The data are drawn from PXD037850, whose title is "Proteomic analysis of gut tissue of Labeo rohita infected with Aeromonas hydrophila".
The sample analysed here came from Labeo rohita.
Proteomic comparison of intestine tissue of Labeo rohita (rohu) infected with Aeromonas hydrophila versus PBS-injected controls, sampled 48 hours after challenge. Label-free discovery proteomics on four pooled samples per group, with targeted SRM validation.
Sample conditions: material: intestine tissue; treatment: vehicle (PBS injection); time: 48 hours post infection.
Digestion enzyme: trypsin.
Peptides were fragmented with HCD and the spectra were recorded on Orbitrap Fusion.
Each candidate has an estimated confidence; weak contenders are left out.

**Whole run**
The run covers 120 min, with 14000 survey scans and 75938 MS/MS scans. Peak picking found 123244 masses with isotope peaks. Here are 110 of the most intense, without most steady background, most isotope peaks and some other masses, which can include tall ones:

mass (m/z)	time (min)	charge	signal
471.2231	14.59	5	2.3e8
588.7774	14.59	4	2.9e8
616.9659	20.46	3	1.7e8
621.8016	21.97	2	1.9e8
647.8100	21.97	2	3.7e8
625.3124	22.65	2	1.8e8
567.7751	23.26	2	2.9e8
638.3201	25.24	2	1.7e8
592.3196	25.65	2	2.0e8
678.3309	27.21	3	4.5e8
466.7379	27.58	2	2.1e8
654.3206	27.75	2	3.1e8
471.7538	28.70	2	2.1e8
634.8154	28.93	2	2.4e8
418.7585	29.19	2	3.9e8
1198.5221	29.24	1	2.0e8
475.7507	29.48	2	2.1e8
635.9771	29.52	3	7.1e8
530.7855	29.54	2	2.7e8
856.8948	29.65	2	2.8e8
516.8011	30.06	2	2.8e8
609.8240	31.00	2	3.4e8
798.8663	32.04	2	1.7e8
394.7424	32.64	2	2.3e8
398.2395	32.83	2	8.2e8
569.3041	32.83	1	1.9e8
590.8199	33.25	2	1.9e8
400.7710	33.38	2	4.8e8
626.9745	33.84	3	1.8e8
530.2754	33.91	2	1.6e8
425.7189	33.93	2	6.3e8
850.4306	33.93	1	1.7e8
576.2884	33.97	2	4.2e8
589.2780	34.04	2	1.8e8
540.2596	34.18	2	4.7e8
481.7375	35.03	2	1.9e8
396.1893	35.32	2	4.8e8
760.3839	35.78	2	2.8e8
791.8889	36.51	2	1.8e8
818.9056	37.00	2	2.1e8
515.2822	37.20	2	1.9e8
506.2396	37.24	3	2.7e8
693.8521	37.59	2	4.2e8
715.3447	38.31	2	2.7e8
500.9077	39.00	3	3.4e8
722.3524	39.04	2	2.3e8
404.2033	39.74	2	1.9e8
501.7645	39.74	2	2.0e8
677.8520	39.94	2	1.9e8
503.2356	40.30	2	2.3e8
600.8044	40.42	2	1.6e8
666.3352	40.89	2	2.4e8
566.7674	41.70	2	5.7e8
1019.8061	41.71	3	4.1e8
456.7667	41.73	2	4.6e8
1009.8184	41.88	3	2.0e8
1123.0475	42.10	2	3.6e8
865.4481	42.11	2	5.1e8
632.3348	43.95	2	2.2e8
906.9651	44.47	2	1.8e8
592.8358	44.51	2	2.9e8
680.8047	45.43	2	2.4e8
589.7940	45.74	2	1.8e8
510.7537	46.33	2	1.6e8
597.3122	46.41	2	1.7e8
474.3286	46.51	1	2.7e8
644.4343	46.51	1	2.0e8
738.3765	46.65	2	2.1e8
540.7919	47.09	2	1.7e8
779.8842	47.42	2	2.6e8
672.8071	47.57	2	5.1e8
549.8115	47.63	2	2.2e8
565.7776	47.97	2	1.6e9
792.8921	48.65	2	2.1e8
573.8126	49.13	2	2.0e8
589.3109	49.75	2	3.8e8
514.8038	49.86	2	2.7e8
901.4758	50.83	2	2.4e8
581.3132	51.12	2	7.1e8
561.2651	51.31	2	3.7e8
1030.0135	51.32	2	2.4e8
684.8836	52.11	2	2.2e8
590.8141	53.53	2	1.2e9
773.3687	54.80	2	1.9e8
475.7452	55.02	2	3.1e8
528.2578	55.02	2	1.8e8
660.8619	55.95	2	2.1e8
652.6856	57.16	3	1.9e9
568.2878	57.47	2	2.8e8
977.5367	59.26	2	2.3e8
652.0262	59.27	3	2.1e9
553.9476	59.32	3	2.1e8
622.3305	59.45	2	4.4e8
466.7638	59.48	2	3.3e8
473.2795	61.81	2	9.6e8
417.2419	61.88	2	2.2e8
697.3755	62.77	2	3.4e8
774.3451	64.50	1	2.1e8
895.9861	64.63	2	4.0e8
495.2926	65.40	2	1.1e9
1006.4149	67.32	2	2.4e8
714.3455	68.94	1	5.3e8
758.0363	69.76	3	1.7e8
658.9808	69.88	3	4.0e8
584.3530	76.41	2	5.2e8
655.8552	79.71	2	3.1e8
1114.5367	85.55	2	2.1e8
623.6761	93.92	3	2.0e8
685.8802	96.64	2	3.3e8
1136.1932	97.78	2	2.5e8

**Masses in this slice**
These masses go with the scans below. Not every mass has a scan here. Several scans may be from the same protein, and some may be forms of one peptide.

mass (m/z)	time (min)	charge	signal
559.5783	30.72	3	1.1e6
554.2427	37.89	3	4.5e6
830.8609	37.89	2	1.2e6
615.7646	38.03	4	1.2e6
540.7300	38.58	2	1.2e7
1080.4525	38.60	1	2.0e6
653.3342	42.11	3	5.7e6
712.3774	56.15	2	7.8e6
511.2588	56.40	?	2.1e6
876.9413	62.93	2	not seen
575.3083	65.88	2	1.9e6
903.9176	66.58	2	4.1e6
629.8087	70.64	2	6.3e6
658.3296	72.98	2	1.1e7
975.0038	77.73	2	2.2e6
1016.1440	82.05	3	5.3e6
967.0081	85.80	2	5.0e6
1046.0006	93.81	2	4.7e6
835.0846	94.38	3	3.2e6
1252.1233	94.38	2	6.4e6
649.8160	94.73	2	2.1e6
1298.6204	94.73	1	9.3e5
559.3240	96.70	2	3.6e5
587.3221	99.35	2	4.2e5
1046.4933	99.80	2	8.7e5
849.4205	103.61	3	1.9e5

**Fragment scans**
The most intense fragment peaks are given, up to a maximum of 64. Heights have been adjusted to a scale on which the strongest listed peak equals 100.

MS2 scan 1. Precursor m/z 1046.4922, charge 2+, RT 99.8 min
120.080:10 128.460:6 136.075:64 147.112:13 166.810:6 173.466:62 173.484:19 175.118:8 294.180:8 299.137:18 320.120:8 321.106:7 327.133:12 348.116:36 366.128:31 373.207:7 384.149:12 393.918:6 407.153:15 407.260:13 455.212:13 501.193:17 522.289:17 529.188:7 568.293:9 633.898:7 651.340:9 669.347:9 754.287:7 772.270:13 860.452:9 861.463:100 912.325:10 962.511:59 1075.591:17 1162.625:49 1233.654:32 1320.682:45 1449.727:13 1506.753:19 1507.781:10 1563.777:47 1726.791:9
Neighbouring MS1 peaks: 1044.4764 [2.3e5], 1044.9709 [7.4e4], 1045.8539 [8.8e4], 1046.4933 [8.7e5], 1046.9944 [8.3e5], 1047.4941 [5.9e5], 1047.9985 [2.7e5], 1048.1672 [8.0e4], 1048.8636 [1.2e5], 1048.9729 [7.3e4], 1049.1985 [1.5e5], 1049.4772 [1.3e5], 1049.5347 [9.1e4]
Matched peaks: {"immonium F": 120.080, "immonium Y": 136.075, "y1+": 147.112, "y2+": 294.180, "int. YY-CO": 299.137, "int. YY": 327.133, "b3-H2O+": 348.116, "b3+": 366.128, "int. ASIT": 373.207, "int. YYG": 384.149, "int. YGGE": 407.153, "y3+": 407.260, "int. PLED": 455.212, "a4+": 501.193, "y4+": 522.289, "b4+": 529.188, "int. PLEDL": 568.293, "y5+": 651.340, "b7+": 772.270, "y7+": 861.463, "b9-H2O+": 912.325, "y8+": 962.511, "y9+": 1075.591, "y10+": 1162.625, "y11+": 1233.654, "y12+": 1320.682, "y13+": 1449.727, "y14+": 1506.753, "y15+": 1563.777}
Matches: {"N[Deamidated]SYYGGESASITPLEDLFK": "98%"}
Protein: Rab GDP dissociation inhibitor (ROHU_025571, A0A498MEQ4)

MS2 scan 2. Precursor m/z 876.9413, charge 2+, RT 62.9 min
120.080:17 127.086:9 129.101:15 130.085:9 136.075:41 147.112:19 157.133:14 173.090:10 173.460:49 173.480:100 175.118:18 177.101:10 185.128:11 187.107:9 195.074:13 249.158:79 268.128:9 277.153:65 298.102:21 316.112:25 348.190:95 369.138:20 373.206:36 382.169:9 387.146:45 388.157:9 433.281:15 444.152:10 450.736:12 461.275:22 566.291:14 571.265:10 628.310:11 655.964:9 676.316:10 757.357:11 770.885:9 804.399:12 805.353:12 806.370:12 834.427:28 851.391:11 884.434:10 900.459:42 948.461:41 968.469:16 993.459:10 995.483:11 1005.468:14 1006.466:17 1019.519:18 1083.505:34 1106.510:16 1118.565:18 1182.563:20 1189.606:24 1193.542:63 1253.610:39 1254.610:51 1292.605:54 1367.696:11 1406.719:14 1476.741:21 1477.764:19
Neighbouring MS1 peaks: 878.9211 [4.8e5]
Matched peaks: {"y1-H2O+": 129.101, "y1-NH3+": 130.085, "immonium Y": 136.075, "y1+": 147.112, "a2+": 249.158, "b2+": 277.153, "b3+": 348.190, "y3+": 373.206, "a4+": 433.281, "b4+": 461.275, "y6+": 676.316, "y7+": 805.353, "y9+": 1005.468, "y9+ iso1": 1006.466, "y10+": 1106.510, "y11+": 1193.542, "y12+": 1292.605, "y14+": 1476.741, "b14+": 1477.764}
Matches: {"YIAIVSTTVETSDPEK": "90%"}
Protein: Rab GDP dissociation inhibitor (ROHU_025571, A0A498MEQ4)

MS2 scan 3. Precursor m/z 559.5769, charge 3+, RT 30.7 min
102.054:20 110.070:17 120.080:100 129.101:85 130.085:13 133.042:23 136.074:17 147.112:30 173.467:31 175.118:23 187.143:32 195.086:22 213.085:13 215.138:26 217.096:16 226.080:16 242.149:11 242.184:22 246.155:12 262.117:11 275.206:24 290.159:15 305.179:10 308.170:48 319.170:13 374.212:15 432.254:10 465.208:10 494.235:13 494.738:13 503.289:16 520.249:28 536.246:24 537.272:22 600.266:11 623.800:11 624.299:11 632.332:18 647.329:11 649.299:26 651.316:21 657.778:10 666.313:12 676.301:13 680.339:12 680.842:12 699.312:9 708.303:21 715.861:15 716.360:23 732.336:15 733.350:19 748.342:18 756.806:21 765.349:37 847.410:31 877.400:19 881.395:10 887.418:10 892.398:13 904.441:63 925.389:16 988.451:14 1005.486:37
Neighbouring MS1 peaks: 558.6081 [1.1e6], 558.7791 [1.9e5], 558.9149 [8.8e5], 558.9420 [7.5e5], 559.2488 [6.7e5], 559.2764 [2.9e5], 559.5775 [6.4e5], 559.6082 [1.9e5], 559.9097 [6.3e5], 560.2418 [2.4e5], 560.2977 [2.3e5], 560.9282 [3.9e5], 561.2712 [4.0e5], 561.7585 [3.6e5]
Matched peaks: {"immonium F": 120.080, "y1-H2O+": 129.101, "y1-NH3+": 130.085, "immonium C(cam)": 133.042, "y1+": 147.112, "b2+": 262.117, "y3+": 305.179, "y4+": 465.208, "y5+": 536.246, "y10++": 600.266, "y11++": 657.778, "y12-CH4SO++": 676.301, "y12++": 708.303, "y8-CH4SO+": 892.398}
Matches: {"FNTDKDC[Carbamidomethyl]M[Oxidation]IAC[Carbamidomethyl]SAK": "99%"}
Protein: BPTI Kunitz domain-containing-like protein (ROHU_033651, A0A498L9S5)
Another precursor seems to contribute: ITGNTEALSGR, charge 2, m/z 559.79; its peaks: y1+ 175.118, b2+ 215.138, y3+ 319.170, y4+ 432.254, y5+ 503.289, y6+ 632.332, y9+ 904.441, y10+ 1005.486

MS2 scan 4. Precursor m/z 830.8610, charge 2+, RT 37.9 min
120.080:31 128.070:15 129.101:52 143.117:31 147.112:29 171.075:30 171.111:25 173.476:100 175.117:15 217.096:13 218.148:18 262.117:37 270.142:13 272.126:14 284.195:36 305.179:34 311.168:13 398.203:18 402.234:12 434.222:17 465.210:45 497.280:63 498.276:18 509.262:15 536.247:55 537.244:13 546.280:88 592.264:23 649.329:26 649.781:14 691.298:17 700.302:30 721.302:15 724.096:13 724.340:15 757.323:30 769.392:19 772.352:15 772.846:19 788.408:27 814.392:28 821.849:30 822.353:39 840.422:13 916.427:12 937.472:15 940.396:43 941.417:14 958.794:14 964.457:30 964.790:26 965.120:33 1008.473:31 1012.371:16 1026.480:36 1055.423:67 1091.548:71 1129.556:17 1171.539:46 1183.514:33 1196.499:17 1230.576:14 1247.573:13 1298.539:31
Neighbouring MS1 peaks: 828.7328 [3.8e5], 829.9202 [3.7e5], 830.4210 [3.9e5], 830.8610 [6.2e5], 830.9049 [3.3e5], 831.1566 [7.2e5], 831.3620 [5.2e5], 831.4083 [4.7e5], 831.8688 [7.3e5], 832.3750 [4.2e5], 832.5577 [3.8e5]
Against scan 3, this peptide measures about 16.00 Da lighter. Shared peaks include scan 3's b2+, y1+, y3+, y4+ and y5+. Shifted by that mass, divided by the ion's charge: scan 3's y10++ to 592.264, y11++ to 649.781, y12++ to 700.302.
Matched peaks: {"immonium F": 120.080, "y1-H2O+": 129.101, "y1+": 147.112, "y2+": 218.148, "b2+": 262.117, "y3+": 305.179, "y4+": 465.210, "y5+": 536.247, "y10++": 592.264, "y6+": 649.329, "y11++": 649.781, "y12-H2O++": 691.298, "y12++": 700.302, "b6+": 721.302, "y13++": 757.323, "parent-H2O++": 821.849, "parent-H2O++ iso1": 822.353, "y8+": 940.396, "b8+": 1012.371, "y9+": 1055.423, "y10+": 1183.514, "b10+": 1196.499, "y11+": 1298.539}
Matches: {"FNTDKDC[Carbamidomethyl]MIAC[Carbamidomethyl]SAK": "99%"}
Protein: BPTI Kunitz domain-containing-like protein (ROHU_033651, A0A498L9S5)

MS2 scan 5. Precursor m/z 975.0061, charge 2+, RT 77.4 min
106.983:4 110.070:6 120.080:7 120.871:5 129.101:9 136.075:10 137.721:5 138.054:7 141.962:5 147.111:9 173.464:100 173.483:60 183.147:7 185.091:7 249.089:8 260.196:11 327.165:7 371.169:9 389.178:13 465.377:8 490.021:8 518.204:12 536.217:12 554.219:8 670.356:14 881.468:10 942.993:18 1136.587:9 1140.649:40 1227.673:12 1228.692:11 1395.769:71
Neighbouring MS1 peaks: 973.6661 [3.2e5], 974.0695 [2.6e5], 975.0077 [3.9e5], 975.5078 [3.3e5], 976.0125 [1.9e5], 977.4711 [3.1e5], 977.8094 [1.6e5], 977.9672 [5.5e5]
Matched peaks: {"immonium F": 120.080, "y1-H2O+": 129.101, "y1+": 147.111, "y2+": 260.196, "int. ASPA": 327.165, "b4-H2O+": 389.178, "b5-H2O+": 536.217, "b5+": 554.219, "parent-CH4SO++": 942.993, "y11+": 1140.649, "y12+": 1227.673, "y14+": 1395.769}
Matches: {"GFTTM[Oxidation]PASPATEAALNIIK": "90%"}
Protein: Hydroxysteroid 11-beta-dehydrogenase 1-like protein (H4Q32_004579, A0ABQ8N0I5)

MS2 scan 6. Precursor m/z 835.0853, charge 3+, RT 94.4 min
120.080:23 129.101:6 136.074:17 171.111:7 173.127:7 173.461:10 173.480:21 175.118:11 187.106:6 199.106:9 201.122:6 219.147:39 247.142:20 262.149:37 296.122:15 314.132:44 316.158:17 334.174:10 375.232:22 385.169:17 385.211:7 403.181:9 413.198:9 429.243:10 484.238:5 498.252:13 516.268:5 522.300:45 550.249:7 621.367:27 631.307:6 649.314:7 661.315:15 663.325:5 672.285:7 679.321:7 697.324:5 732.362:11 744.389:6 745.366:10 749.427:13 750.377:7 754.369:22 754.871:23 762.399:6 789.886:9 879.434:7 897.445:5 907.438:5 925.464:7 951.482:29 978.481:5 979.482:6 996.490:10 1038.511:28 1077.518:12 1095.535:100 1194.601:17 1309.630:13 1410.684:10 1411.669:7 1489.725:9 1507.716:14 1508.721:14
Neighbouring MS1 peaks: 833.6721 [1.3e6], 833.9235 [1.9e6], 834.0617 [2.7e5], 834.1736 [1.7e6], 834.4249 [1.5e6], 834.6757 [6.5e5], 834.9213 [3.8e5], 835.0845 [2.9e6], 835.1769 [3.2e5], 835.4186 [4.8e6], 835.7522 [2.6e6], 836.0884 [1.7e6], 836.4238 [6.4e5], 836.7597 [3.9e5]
Matched peaks: {"immonium F": 120.080, "immonium Y": 136.074, "int. PT-CO": 171.111, "int. SI-CO": 173.127, "y1+": 175.118, "int. VS": 187.106, "int. PT": 199.106, "int. SI": 201.122, "a2+": 219.147, "b2+": 247.142, "y2+": 262.149, "int. PTD-H2O": 296.122, "int. PTD": 314.132, "b3+": 334.174, "y3+": 375.232, "int. APTD": 385.169, "int. SISD": 403.181, "int. PTDV": 413.198, "b4-H2O+": 429.243, "y4+": 522.300, "y5+": 621.367, "b6-H2O+": 631.307, "b6+": 649.314, "y13-NH3++": 697.324, "b7-H2O+": 744.389, "y14-H2O++": 745.366, "y6+": 749.427, "y14++": 754.369, "y14++ iso1": 754.871, "b7+": 762.399, "y15++": 789.886, "b8+": 925.464, "y8+": 951.482, "b9-H2O+": 978.481, "b9-H2O+ iso1": 979.482, "b9+": 996.490, "y9+": 1038.511, "y10-H2O+": 1077.518, "y10+": 1095.535, "b11+": 1194.601, "b12+": 1309.630, "y13+": 1410.684, "y14-H2O+": 1489.725, "y14+": 1507.716, "y14+ iso1": 1508.721}
Matches: {"FVSISDLYAPTDVGSDSQVFISR": "99%"}
Protein: Rab GDP dissociation inhibitor (ROHU_025571, A0A498MEQ4)

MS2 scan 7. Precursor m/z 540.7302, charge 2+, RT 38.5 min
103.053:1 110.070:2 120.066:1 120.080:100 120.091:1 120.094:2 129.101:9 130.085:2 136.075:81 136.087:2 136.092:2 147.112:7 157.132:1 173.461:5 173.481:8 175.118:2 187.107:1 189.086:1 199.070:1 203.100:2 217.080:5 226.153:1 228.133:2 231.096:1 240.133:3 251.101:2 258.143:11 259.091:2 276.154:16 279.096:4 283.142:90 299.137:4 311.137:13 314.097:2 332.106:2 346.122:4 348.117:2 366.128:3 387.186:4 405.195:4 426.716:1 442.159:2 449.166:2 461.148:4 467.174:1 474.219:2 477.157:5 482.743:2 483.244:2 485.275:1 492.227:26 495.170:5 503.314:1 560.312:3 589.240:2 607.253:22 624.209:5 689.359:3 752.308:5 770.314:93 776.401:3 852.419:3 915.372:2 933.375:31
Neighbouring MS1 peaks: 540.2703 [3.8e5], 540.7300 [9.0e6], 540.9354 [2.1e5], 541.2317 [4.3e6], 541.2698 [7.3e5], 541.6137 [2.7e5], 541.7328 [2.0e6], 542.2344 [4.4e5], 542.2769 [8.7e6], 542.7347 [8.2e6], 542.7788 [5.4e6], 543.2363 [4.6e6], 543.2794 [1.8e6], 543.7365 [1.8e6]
Matched peaks: {"immonium F": 120.080, "y1-H2O+": 129.101, "y1-NH3+": 130.085, "immonium Y": 136.075, "y1+": 147.112, "int. SE-CO": 189.086, "int. SE-H2O": 199.070, "int. SE": 217.080, "int. EE-CO": 231.096, "int. YD-CO": 251.101, "y2-H2O+": 258.143, "int. EE": 259.091, "y2+": 276.154, "int. YD": 279.096, "a2+": 283.142, "b2+": 311.137, "int. DSE-H2O": 314.097, "int. DSE": 332.106, "int. SEE": 346.122, "int. YDS-H2O": 348.117, "int. YDS": 366.128, "y3-H2O+": 387.186, "y3+": 405.195, "int. YYD": 442.159, "int. DSEE": 461.148, "y4-H2O+": 474.219, "y4+": 492.227, "int. YDSE": 495.170, "y5-H2O+": 589.240, "y5+": 607.253, "y6-H2O+": 752.308, "y6+": 770.314, "y7-H2O+": 915.372, "y7+": 933.375}
Matches: {"FYYDSEEK": "99%"}
Protein: BPTI Kunitz domain-containing-like protein (ROHU_033651, A0A498L9S5)

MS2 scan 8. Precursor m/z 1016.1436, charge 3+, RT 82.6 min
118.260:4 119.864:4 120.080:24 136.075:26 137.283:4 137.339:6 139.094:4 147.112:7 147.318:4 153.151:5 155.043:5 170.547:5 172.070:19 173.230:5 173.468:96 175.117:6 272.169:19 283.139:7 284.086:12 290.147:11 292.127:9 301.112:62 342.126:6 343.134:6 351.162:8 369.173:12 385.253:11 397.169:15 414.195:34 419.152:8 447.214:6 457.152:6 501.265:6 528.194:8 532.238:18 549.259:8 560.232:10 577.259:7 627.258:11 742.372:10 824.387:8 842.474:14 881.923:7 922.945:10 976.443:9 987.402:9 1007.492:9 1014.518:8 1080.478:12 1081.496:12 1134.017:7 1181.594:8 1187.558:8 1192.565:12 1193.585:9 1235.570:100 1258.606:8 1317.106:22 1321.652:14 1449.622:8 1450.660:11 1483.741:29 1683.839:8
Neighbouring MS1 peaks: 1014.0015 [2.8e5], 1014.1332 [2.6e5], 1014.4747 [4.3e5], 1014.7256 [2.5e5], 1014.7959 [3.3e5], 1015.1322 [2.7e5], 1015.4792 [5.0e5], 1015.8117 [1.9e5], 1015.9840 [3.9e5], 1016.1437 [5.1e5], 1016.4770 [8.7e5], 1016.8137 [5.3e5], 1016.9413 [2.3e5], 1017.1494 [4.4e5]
Matched peaks: {"immonium Y": 136.075, "b2-NH3+": 155.043, "b2+": 172.070, "y1+": 175.117, "y2+": 272.169, "b3-NH3+": 284.086, "b3+": 301.112, "int. PDE": 342.126, "y3+": 385.253, "b4-NH3+": 397.169, "b4+": 414.195, "int. PDED": 457.152, "a5+": 549.259, "b5-NH3+": 560.232, "b5+": 577.259, "int. PDEDAV": 627.258, "y13++": 742.372, "y7+": 842.474, "y18++": 1007.492, "y22++": 1235.570, "y11+": 1258.606, "y23++": 1317.106, "y13+": 1483.741, "y15+": 1683.839}
Matches: {"GNELYPDEDAVC[Carbamidomethyl]SLPKDEGDC[Carbamidomethyl]LAIIPR": "90%"}
Protein: BPTI Kunitz domain-containing-like protein (ROHU_033651, A0A498L9S5)

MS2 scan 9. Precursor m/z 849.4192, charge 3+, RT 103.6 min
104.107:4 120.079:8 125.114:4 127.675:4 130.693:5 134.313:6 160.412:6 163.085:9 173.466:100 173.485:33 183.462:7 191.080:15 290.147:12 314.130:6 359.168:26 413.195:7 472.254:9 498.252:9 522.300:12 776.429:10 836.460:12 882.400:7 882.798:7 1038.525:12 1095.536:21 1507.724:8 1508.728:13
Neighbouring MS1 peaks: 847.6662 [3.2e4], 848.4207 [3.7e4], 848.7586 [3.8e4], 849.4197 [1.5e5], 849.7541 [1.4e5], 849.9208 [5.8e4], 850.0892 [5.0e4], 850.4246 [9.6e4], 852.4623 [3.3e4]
Matched peaks: {"immonium F": 120.079, "a1+": 163.085, "b1+": 191.080, "b2+": 290.147, "int. PTD": 314.130, "b3-H2O+": 359.168, "b4-H2O+": 472.254, "y4+": 522.300, "y7+": 836.460, "y9+": 1038.525, "y10+": 1095.536, "y14+": 1507.724, "b14+": 1508.728}
Matches: {"[Carbamyl]-FVSISDLYAPTDVGSDSQVFISR": "40%"}
Protein: Rab GDP dissociation inhibitor (ROHU_025571, A0A498MEQ4), if the peptide is right

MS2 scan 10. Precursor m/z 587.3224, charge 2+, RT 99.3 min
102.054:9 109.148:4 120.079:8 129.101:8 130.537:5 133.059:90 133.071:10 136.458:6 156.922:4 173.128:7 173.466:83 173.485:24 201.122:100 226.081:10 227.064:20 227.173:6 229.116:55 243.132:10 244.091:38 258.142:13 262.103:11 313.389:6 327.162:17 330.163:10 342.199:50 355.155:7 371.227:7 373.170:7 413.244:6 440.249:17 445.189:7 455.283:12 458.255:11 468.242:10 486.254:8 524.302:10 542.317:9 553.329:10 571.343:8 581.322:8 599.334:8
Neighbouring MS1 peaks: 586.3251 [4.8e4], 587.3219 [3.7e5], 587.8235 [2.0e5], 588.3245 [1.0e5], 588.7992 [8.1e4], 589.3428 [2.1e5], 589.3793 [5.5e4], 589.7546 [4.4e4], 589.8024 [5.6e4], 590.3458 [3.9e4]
Matched peaks: {"immonium E": 102.054, "y1+": 133.059, "a2+": 201.122, "int. IL": 227.173, "b2+": 229.116, "int. LE": 243.132, "y2-H2O+": 244.091, "int. LSG": 258.142, "y2+": 262.103, "int. SLE": 330.163, "b3+": 342.199, "int. LLSG": 371.227, "y4-NH3+": 445.189, "b4+": 455.283, "b5-H2O+": 524.302, "b5+": 542.317, "a6+": 571.343, "b6-H2O+": 581.322, "b6+": 599.334}
Matches: {"DILLSGLSLEN": "99%"}
Protein: Hydroxysteroid 11-beta-dehydrogenase 1-like protein (H4Q32_004579, A0ABQ8N0I5)

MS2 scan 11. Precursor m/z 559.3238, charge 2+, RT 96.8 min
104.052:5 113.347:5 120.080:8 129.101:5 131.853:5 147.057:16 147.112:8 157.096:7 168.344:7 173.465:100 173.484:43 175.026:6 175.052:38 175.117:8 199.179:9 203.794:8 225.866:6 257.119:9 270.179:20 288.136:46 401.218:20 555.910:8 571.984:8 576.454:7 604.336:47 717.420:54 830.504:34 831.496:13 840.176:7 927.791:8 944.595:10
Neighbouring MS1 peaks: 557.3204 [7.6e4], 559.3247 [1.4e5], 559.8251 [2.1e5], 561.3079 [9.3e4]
Matched peaks: {"immonium M": 104.052, "a1+": 147.057, "b1+": 175.052, "y1+": 175.117, "b2+": 288.136, "b3+": 401.218, "y5+": 604.336, "y6+": 717.420, "y7+": 830.504}
Matches: {"[Carbamyl]-MLLITQVTR": "90%"}
Protein: Rab GDP dissociation inhibitor (ROHU_025571, A0A498MEQ4)

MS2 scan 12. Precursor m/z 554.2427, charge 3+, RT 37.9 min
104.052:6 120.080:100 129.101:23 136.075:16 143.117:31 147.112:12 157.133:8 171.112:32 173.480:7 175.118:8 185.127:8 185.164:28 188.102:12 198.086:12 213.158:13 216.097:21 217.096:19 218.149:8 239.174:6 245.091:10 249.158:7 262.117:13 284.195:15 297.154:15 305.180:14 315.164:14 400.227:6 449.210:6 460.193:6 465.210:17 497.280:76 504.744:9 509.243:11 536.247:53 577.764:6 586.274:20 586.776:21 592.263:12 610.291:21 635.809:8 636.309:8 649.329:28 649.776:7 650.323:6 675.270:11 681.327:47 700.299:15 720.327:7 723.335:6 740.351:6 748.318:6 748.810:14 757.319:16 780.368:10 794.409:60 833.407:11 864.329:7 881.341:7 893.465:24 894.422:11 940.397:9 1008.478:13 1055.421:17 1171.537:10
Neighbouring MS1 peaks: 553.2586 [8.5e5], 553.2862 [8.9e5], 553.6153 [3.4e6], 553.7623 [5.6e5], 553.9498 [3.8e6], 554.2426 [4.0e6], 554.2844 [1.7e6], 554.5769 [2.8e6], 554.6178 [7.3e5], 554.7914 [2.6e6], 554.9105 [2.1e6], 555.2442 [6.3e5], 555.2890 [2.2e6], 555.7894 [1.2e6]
Same neutral mass as scan 4, in a different charge state and at about the same time. Shared peaks include that scan's y5+, y6+, y8+, y9+, y10++, y11++, y12++ and y13++.
Matched peaks: {"immonium M": 104.052, "immonium F": 120.080, "y1-H2O+": 129.101, "y1+": 147.112, "y2+": 218.149, "b2-NH3+": 245.091, "b2+": 262.117, "y3+": 305.180, "y4+": 465.210, "y5+": 536.247, "y10++": 592.263, "y6+": 649.329, "y11++": 649.776, "y12++": 700.299, "y13-H2O++": 748.318, "y13++": 757.319, "y7+": 780.368, "b7+": 881.341, "y8+": 940.397, "y9+": 1055.421}
Matches: {"FNTDKDC[Carbamidomethyl]MIAC[Carbamidomethyl]SAK": "99%"}
Protein: BPTI Kunitz domain-containing-like protein (ROHU_033651, A0A498L9S5)

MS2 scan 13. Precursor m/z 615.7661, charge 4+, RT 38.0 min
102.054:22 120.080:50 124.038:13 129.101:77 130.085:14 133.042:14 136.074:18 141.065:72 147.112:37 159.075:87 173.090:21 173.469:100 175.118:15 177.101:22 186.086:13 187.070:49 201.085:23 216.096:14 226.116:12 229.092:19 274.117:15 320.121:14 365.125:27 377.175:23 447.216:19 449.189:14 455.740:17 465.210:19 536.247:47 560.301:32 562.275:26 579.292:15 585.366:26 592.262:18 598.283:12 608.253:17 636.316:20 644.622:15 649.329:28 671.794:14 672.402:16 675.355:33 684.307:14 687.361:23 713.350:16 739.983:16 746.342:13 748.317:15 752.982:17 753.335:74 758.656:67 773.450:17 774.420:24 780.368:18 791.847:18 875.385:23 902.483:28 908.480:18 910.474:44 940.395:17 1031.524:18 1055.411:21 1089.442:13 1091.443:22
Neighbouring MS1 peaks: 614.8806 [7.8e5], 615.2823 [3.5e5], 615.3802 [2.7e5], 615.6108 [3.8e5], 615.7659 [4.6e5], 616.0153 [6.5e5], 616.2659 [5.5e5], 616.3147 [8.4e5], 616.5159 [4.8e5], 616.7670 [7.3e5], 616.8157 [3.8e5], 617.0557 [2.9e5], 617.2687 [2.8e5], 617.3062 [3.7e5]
Relative to scan 4, this peptide measures about 799.33 Da heavier. Recurring here: scan 4's y1+, y4+, y5+, y6+, y8+ and y10++.
Matched peaks: {"immonium E": 102.054, "immonium F": 120.080, "y1-H2O+": 129.101, "y1-NH3+": 130.085, "immonium C(cam)": 133.042, "y1+": 147.112, "a2+": 159.075, "b2+": 187.070, "a3+": 216.096, "y4+": 465.210, "y5+": 536.247, "y10++": 592.262, "y6+": 649.329, "y13-H2O++": 748.317, "y20+++": 758.656, "y7+": 780.368, "y8+": 940.395}
Matches: {"GEGGNDNRFNTDKDC[Carbamidomethyl]MIAC[Carbamidomethyl]SAK": "90%"}
Protein: BPTI Kunitz domain-containing-like protein (ROHU_033651, A0A498L9S5)
Another precursor seems to contribute: NNTQVLINC[Carbamidomethyl]R, charge 2, m/z 616.31; its peaks: y1+ 175.118, b2+ 229.092, y3+ 449.189, y4+ 562.275, y5+ 675.355, y6+ 774.420, y7+ 902.483

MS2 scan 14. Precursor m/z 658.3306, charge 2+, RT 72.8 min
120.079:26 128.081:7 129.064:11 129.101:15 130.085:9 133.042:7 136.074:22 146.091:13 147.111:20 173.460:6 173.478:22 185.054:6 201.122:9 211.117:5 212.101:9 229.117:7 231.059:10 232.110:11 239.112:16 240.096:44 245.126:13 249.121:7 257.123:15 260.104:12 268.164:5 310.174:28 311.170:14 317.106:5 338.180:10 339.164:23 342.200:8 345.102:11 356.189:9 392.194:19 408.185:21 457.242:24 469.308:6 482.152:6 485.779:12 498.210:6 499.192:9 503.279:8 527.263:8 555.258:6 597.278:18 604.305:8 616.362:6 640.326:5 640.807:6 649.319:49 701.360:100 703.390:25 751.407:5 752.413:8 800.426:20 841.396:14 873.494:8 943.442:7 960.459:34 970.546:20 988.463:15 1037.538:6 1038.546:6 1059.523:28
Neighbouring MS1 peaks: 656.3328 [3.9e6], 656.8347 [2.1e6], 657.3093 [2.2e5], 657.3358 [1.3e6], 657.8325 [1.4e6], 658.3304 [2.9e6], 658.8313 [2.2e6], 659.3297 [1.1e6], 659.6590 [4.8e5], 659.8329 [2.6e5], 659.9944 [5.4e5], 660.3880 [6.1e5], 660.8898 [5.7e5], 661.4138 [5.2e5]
Matched peaks: {"immonium F": 120.079, "y1-H2O+": 129.101, "y1-NH3+": 130.085, "immonium C(cam)": 133.042, "immonium Y": 136.074, "y1+": 147.111, "int. VC[Carbamidomethyl]-CO": 232.110, "b2-H2O+": 239.112, "b2-NH3+": 240.096, "int. PF": 245.126, "b2+": 257.123, "int. VC[Carbamidomethyl]": 260.104, "y2+": 310.174, "b3-H2O+": 338.180, "b3-NH3+": 339.164, "b3+": 356.189, "int. PFF": 392.194, "y3+": 457.242, "b4-H2O+": 498.210, "b4-NH3+": 499.192, "int. PFFY": 555.258, "b5-H2O+": 597.278, "y4+": 604.305, "parent-H2O++": 649.319, "y5+": 701.360, "y6+": 800.426, "b7-H2O+": 841.396, "y7+": 960.459, "b8-H2O+": 988.463, "y8+": 1059.523}
Matches: {"QQVC[Carbamidomethyl]VPFFYK": "99%"}
Protein: BPTI Kunitz domain-containing-like protein (ROHU_033651, A0A498L9S5)

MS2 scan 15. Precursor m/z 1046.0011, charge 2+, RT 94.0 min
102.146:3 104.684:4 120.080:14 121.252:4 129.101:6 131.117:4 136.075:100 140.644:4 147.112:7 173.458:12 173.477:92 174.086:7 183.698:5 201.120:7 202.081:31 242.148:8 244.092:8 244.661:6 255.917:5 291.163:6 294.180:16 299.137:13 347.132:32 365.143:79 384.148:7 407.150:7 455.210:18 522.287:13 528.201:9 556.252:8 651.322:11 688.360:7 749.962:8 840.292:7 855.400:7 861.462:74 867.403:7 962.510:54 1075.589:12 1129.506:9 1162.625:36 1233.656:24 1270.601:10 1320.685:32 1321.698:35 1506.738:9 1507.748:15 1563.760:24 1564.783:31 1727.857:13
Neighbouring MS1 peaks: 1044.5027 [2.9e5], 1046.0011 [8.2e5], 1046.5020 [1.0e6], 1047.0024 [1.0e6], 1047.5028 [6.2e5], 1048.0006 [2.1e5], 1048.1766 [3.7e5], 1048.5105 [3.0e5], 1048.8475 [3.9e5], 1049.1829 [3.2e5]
Against scan 1, the neutral mass is about 0.98 Da lighter. The peaks in common include scan 1's y7+, y8+, y9+, y10+, y11+, y12+, y14+ and y15+. Moved by the same mass: scan 1's b3+ to 365.143, b4+ to 528.201.
Matched peaks: {"immonium F": 120.080, "y1-H2O+": 129.101, "immonium Y": 136.075, "y1+": 147.112, "a2+": 174.086, "int. SI": 201.120, "b2+": 202.081, "int. GGE": 244.092, "y2+": 294.180, "b3-H2O+": 347.132, "b3+": 365.143, "int. YGGE": 407.150, "int. PLED": 455.210, "y4+": 522.287, "b4+": 528.201, "y5+": 651.322, "b8-H2O+": 840.292, "y16-NH3++": 855.400, "y7+": 861.462, "y8+": 962.510, "y9+": 1075.589, "y10+": 1162.625, "y11+": 1233.656, "y12+": 1320.685, "y12+ iso1": 1321.698, "y14+": 1506.738, "y14+ iso1": 1507.748, "y15+": 1563.760}
Matches: {"NSYYGGESASITPLEDLFK": "99%"}
Protein: Rab GDP dissociation inhibitor (ROHU_025571, A0A498MEQ4)

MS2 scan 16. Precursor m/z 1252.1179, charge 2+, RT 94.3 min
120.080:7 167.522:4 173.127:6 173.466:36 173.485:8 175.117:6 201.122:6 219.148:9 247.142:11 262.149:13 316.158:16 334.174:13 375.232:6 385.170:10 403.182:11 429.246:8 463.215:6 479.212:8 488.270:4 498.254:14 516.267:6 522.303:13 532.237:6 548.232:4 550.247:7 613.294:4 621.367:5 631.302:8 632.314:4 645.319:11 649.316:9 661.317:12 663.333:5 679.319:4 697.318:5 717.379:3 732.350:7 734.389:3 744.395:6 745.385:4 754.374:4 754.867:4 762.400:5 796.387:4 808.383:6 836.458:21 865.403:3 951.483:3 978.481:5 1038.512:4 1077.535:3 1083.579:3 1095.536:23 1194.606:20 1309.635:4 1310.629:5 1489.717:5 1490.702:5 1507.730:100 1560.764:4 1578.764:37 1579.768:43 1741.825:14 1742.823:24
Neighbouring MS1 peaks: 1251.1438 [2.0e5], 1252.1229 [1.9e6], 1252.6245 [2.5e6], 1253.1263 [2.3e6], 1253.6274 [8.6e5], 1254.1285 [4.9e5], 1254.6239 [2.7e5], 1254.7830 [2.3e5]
The same neutral mass as scan 6, at another charge and at about the same time. Shared peaks include that scan's y3+, y4+, y5+, y8+, y9+, y10+, y14+ and y14++.
Matched peaks: {"immonium F": 120.080, "int. SI-CO": 173.127, "y1+": 175.117, "int. SI": 201.122, "a2+": 219.148, "b2+": 247.142, "y2+": 262.149, "b3+": 334.174, "y3+": 375.232, "int. APTD": 385.170, "int. SISD": 403.182, "b4-H2O+": 429.246, "int. DLYA": 463.215, "int. SDLY": 479.212, "y4+": 522.303, "y5+": 621.367, "b6-H2O+": 631.302, "b6+": 649.316, "y14++": 754.374, "b7+": 762.400, "y7+": 836.458, "y8+": 951.483, "b9-H2O+": 978.481, "y9+": 1038.512, "y10-H2O+": 1077.535, "y10+": 1095.536, "b11+": 1194.606, "y14-H2O+": 1489.717, "y14-NH3+": 1490.702, "y14+": 1507.730, "y15-H2O+": 1560.764, "y15+": 1578.764, "y15+ iso1": 1579.768, "y16+": 1741.825, "y16+ iso1": 1742.823}
Matches: {"FVSISDLYAPTDVGSDSQVFISR": "99%"}
Protein: Rab GDP dissociation inhibitor (ROHU_025571, A0A498MEQ4)

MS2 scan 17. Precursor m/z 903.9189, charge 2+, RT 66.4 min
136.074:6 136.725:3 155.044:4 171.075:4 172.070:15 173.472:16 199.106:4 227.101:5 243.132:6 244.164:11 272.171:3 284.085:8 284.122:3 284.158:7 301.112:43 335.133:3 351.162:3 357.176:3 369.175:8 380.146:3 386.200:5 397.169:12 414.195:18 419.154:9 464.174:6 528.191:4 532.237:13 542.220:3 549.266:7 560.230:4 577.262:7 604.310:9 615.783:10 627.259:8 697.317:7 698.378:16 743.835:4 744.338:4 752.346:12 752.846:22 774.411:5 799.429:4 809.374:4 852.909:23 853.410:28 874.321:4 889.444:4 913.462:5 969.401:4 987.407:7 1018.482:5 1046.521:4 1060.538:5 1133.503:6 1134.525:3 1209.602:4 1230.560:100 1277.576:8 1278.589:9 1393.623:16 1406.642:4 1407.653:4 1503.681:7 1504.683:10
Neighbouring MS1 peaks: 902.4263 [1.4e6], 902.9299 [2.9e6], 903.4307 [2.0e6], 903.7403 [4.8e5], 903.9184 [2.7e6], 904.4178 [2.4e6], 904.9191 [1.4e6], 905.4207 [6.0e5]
Relative to scan 8, this peptide measures about 1239.59 Da lighter. Recurring here: scan 8's b2+, b3+, b4+ and b5+. Shifted by that mass, divided by the ion's charge: scan 8's y22++ to 615.783 (y11++ here), y23++ to 697.317 (y12++ here).
Matched peaks: {"immonium Y": 136.074, "b2-NH3+": 155.044, "b2+": 172.070, "int. EL": 243.132, "y2+": 244.164, "b3-NH3+": 284.085, "b3+": 301.112, "int. NEL": 357.176, "a4+": 386.200, "b4-NH3+": 397.169, "b4+": 414.195, "int. PDEDA": 528.191, "a5+": 549.266, "b5-NH3+": 560.230, "b5+": 577.262, "y5+": 604.310, "y11++": 615.783, "int. PDEDAV": 627.259, "y12++": 697.317, "y7+": 774.411, "y14-H2O++": 809.374, "y8+": 889.444, "y9+": 1018.482, "y10+": 1133.503, "y11+": 1230.560, "y12+": 1393.623}
Matches: {"GNELYPDEDAVC[Carbamidomethyl]SLPK": "99%"}
Protein: BPTI Kunitz domain-containing-like protein (ROHU_033651, A0A498L9S5)

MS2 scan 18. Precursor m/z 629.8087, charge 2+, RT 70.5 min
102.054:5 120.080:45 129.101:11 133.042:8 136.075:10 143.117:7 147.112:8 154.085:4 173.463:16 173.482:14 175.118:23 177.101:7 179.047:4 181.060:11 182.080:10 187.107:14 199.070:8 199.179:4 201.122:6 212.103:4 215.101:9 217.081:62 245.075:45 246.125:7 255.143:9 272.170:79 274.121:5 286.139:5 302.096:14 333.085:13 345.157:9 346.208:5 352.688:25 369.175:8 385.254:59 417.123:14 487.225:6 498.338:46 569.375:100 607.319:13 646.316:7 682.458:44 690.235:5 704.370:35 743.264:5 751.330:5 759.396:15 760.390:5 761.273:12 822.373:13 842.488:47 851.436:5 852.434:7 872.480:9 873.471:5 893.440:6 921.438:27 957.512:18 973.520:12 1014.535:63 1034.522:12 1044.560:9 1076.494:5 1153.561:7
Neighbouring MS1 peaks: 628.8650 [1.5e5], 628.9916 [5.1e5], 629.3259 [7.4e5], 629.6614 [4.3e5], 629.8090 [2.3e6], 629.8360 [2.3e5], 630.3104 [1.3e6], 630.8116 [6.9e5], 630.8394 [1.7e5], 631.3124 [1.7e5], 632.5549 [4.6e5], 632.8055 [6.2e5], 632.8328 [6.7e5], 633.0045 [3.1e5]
Against scan 8, the neutral mass is about 1787.81 Da lighter. The peaks in common include scan 8's y1+, y2+, y3+ and y7+.
Matched peaks: {"immonium E": 102.054, "immonium C(cam)": 133.042, "y1+": 175.118, "a2+": 217.081, "b2+": 245.075, "int. C[Carbamidomethyl]L-CO": 246.125, "y2-NH3+": 255.143, "y2+": 272.170, "int. C[Carbamidomethyl]L": 274.121, "b3+": 302.096, "int. GDC[Carbamidomethyl]": 333.085, "int. C[Carbamidomethyl]LA": 345.157, "y3+": 385.254, "b4+": 417.123, "y4+": 498.338, "y5+": 569.375, "y6+": 682.458, "b6+": 690.235, "b7-H2O+": 743.264, "b7+": 761.273, "y7+": 842.488, "y8+": 957.512, "y9+": 1014.535}
Matches: {"DEGDC[Carbamidomethyl]LAIIPR": "99%"}
Protein: BPTI Kunitz domain-containing-like protein (ROHU_033651, A0A498L9S5)

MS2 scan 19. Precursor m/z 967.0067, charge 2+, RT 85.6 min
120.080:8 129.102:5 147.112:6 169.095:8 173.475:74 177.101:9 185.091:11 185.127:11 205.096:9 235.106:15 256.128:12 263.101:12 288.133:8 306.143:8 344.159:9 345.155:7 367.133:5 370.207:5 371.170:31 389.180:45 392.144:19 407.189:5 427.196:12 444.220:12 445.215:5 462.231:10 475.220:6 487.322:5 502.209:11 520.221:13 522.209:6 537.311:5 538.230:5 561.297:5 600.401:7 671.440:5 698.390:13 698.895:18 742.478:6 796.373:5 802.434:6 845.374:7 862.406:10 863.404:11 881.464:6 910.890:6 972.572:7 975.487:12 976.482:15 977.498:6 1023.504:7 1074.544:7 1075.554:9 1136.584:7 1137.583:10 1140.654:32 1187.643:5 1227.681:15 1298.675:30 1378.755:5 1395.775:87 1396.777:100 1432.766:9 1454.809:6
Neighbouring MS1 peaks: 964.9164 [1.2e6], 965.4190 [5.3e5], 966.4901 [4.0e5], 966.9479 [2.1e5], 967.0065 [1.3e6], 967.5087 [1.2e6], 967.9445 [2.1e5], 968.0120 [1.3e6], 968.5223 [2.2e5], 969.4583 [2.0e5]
Relative to scan 5, the neutral mass is about 16.00 Da lighter. Recurring here: that scan's y1+, y11+, y12+ and y14+. Shifted by that mass: scan 5's b5+ to 538.230.
Matched peaks: {"immonium F": 120.080, "y1-H2O+": 129.102, "y1+": 147.112, "a2+": 177.101, "b2+": 205.096, "int. PAS": 256.128, "b3-H2O+": 288.133, "b3+": 306.143, "int. AALN": 370.207, "b4-H2O+": 389.180, "b4+": 407.189, "y4+": 487.322, "b5-H2O+": 520.221, "b5+": 538.230, "y5+": 600.401, "y6+": 671.440, "y14++": 698.390, "y14++ iso1": 698.895, "y7+": 742.478, "y9+": 972.572, "y11+": 1140.654, "y12+": 1227.681, "y14-NH3+": 1378.755, "y14+": 1395.775, "y14+ iso1": 1396.777}
Matches: {"GFTTMPASPATEAALNIIK": "99%"}
Protein: Hydroxysteroid 11-beta-dehydrogenase 1-like protein (H4Q32_004579, A0ABQ8N0I5)

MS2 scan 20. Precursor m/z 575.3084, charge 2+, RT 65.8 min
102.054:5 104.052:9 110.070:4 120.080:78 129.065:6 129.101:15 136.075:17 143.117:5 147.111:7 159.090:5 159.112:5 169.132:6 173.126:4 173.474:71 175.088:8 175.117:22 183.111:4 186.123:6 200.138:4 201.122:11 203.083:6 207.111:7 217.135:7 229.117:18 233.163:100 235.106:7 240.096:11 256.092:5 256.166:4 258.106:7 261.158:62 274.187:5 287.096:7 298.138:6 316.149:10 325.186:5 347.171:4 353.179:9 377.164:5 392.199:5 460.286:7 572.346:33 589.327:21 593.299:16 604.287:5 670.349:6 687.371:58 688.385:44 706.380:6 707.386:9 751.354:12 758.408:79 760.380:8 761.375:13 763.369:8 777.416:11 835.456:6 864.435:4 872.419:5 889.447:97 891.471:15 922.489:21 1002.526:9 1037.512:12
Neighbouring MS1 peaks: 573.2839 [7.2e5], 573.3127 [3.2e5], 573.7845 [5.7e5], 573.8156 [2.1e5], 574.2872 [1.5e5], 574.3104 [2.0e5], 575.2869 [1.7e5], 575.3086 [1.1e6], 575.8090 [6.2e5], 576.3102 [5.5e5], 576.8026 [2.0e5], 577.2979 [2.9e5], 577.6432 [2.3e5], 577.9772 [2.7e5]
Matched peaks: {"immonium M": 104.052, "immonium F": 120.080, "int. MA-CO": 175.088, "y1+": 175.117, "int. MA": 203.083, "a2+": 233.163, "b2+": 261.158, "y2+": 274.187, "b3+": 392.199, "y5+": 572.346, "y6-NH3+": 670.349, "y6+": 687.371, "y7+": 758.408, "y8-NH3+": 872.419, "y8+": 889.447, "y9+": 1002.526}
Matches: {"FLMAN[Deamidated]GQLVR": "99%"}
Protein: Rab GDP dissociation inhibitor (ROHU_025571, A0A498MEQ4)

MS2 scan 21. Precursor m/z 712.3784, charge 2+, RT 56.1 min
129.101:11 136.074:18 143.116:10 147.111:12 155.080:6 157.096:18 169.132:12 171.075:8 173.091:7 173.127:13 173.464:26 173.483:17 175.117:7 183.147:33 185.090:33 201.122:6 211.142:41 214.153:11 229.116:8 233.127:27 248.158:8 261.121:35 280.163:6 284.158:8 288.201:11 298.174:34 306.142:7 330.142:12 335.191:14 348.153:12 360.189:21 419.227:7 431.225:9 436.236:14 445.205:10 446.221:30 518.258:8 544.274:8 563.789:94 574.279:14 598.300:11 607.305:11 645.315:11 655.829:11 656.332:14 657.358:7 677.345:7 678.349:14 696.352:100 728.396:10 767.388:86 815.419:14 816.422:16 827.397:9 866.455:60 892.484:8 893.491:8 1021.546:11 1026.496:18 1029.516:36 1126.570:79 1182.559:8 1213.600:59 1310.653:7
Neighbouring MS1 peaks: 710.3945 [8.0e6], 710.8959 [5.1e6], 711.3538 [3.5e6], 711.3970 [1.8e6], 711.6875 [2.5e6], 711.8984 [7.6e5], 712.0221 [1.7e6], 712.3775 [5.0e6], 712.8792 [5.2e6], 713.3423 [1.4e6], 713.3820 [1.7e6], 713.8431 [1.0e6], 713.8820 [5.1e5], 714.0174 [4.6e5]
Matched peaks: {"y1-H2O+": 129.101, "immonium Y": 136.074, "y1+": 147.111, "int. PS-CO": 157.096, "a2+": 183.147, "int. PS": 185.090, "b2+": 211.142, "int. PY-CO": 233.127, "y2+": 248.158, "int. PY": 261.121, "b3-H2O+": 280.163, "b3+": 298.174, "int. SPY-H2O": 330.142, "y3+": 335.191, "int. SPY": 348.153, "int. PYV": 360.189, "int. PYVA": 431.225, "y4+": 436.236, "int. PSPY": 445.205, "int. PSPYV": 544.274, "y10++": 563.789, "y11-H2O++": 598.300, "y11++": 607.305, "y12++": 655.829, "y12++ iso1": 656.332, "b6+": 657.358, "y6+": 696.352, "b7+": 728.396, "y7+": 767.388, "y8+": 866.455, "y9+": 1029.516, "y10+": 1126.570, "y11+": 1213.600, "y12+": 1310.653}
Matches: {"LPSPYVAPYTSTK": "99%"}
Protein: Hydroxysteroid 11-beta-dehydrogenase 1-like protein (H4Q32_004579, A0ABQ8N0I5)

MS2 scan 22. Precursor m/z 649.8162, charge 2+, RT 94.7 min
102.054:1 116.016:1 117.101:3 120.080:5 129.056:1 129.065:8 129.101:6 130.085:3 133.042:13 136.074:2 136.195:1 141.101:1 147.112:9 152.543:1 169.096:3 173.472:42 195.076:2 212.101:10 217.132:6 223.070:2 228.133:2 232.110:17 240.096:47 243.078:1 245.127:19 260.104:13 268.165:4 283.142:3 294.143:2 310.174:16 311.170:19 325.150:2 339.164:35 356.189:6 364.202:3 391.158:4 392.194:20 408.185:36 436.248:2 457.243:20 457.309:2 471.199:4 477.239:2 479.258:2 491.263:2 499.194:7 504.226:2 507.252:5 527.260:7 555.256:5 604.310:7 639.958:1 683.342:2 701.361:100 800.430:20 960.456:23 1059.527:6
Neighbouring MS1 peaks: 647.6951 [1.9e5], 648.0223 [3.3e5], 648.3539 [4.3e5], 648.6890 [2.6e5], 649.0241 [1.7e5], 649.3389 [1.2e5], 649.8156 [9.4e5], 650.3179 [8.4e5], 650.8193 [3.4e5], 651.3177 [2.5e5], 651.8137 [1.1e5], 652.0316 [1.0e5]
Relative to scan 14, this peptide measures about 17.03 Da lighter. Recurring here: scan 14's y1+, y2+, y3+, y4+, y5+, y6+, y7+ and y8+. Moved by the same mass: scan 14's b2+ to 240.096, b3+ to 339.164.
Matched peaks: {"immonium F": 120.080, "y1-H2O+": 129.101, "y1-NH3+": 130.085, "immonium C(cam)": 133.042, "immonium Y": 136.074, "y1+": 147.112, "a2+": 212.101, "int. PF-CO": 217.132, "b2-NH3+": 223.070, "int. QV": 228.133, "int. VC[Carbamidomethyl]-CO": 232.110, "b2+": 240.096, "int. PF": 245.127, "int. VC[Carbamidomethyl]": 260.104, "y2+": 310.174, "a3+": 311.170, "b3+": 339.164, "int. PFF": 392.194, "y3+": 457.243, "a4+": 471.199, "int. VPFF": 491.263, "b4+": 499.194, "int. C[Carbamidomethyl]VPF": 504.226, "int. PFFY": 555.256, "y4+": 604.310, "y5+": 701.361, "y6+": 800.430, "y7+": 960.456, "y8+": 1059.527}
Matches: {"[Gln->pyro-Glu]-QQVC[Carbamidomethyl]VPFFYK": "99%"}
Protein: BPTI Kunitz domain-containing-like protein (ROHU_033651, A0A498L9S5)

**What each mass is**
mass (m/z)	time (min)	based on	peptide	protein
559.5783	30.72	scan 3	FNTDKDC[Carbamidomethyl]M[Oxidation]IAC[Carbamidomethyl]SAK	BPTI Kunitz domain-containing-like protein (A0A498L9S5)
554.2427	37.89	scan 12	FNTDKDC[Carbamidomethyl]MIAC[Carbamidomethyl]SAK	BPTI Kunitz domain-containing-like protein (A0A498L9S5)
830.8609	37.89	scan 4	FNTDKDC[Carbamidomethyl]MIAC[Carbamidomethyl]SAK	BPTI Kunitz domain-containing-like protein (A0A498L9S5)
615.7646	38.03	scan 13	GEGGNDNRFNTDKDC[Carbamidomethyl]MIAC[Carbamidomethyl]SAK	BPTI Kunitz domain-containing-like protein (A0A498L9S5)
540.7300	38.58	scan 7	FYYDSEEK	BPTI Kunitz domain-containing-like protein (A0A498L9S5)
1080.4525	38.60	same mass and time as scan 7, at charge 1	FYYDSEEK	BPTI Kunitz domain-containing-like protein (A0A498L9S5)
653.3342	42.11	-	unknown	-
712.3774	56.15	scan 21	LPSPYVAPYTSTK	Hydroxysteroid 11-beta-dehydrogenase 1-like protein (A0ABQ8N0I5)
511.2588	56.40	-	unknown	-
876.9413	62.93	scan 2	YIAIVSTTVETSDPEK	Rab GDP dissociation inhibitor (A0A498MEQ4)
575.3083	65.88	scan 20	FLMAN[Deamidated]GQLVR	Rab GDP dissociation inhibitor (A0A498MEQ4)
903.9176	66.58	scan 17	GNELYPDEDAVC[Carbamidomethyl]SLPK	BPTI Kunitz domain-containing-like protein (A0A498L9S5)
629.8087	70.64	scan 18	DEGDC[Carbamidomethyl]LAIIPR	BPTI Kunitz domain-containing-like protein (A0A498L9S5)
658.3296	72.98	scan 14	QQVC[Carbamidomethyl]VPFFYK	BPTI Kunitz domain-containing-like protein (A0A498L9S5)
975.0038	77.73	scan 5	GFTTM[Oxidation]PASPATEAALNIIK	Hydroxysteroid 11-beta-dehydrogenase 1-like protein (A0ABQ8N0I5)
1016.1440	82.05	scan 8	GNELYPDEDAVC[Carbamidomethyl]SLPKDEGDC[Carbamidomethyl]LAIIPR	BPTI Kunitz domain-containing-like protein (A0A498L9S5)
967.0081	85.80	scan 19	GFTTMPASPATEAALNIIK	Hydroxysteroid 11-beta-dehydrogenase 1-like protein (A0ABQ8N0I5)
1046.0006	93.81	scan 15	NSYYGGESASITPLEDLFK	Rab GDP dissociation inhibitor (A0A498MEQ4)
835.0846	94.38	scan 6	FVSISDLYAPTDVGSDSQVFISR	Rab GDP dissociation inhibitor (A0A498MEQ4)
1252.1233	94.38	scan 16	FVSISDLYAPTDVGSDSQVFISR	Rab GDP dissociation inhibitor (A0A498MEQ4)
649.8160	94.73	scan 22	[Gln->pyro-Glu]-QQVC[Carbamidomethyl]VPFFYK	BPTI Kunitz domain-containing-like protein (A0A498L9S5)
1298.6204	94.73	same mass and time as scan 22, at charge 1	[Gln->pyro-Glu]-QQVC[Carbamidomethyl]VPFFYK	BPTI Kunitz domain-containing-like protein (A0A498L9S5)
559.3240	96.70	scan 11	[Carbamyl]-MLLITQVTR	Rab GDP dissociation inhibitor (A0A498MEQ4)
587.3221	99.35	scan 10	DILLSGLSLEN	Hydroxysteroid 11-beta-dehydrogenase 1-like protein (A0ABQ8N0I5)
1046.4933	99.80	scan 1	N[Deamidated]SYYGGESASITPLEDLFK	Rab GDP dissociation inhibitor (A0A498MEQ4)
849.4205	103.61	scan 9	[Carbamyl]-FVSISDLYAPTDVGSDSQVFISR (only a guess)	Rab GDP dissociation inhibitor (A0A498MEQ4), if the peptide is right

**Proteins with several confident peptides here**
- Scans 1, 2, 6, 11, 15, 16 and 20: 5 peptides of Rab GDP dissociation inhibitor (ROHU_025571, A0A498MEQ4). These scans cover residues 257-275, 301-319, 570-585 and 601-623 of its 669 residues. Scan 9 may belong here too.
- Scans 3, 4, 7, 8, 12, 13, 14, 17, 18 and 22: 7 peptides of BPTI Kunitz domain-containing-like protein (ROHU_033651, A0A498L9S5). These scans cover residues 49-115 of its 210 residues.
- Scans 5, 10, 19 and 21: 3 peptides of Hydroxysteroid 11-beta-dehydrogenase 1-like protein (H4Q32_004579, A0ABQ8N0I5). These scans cover residues 454-466, 508-526 and 556-566 of its 566 residues.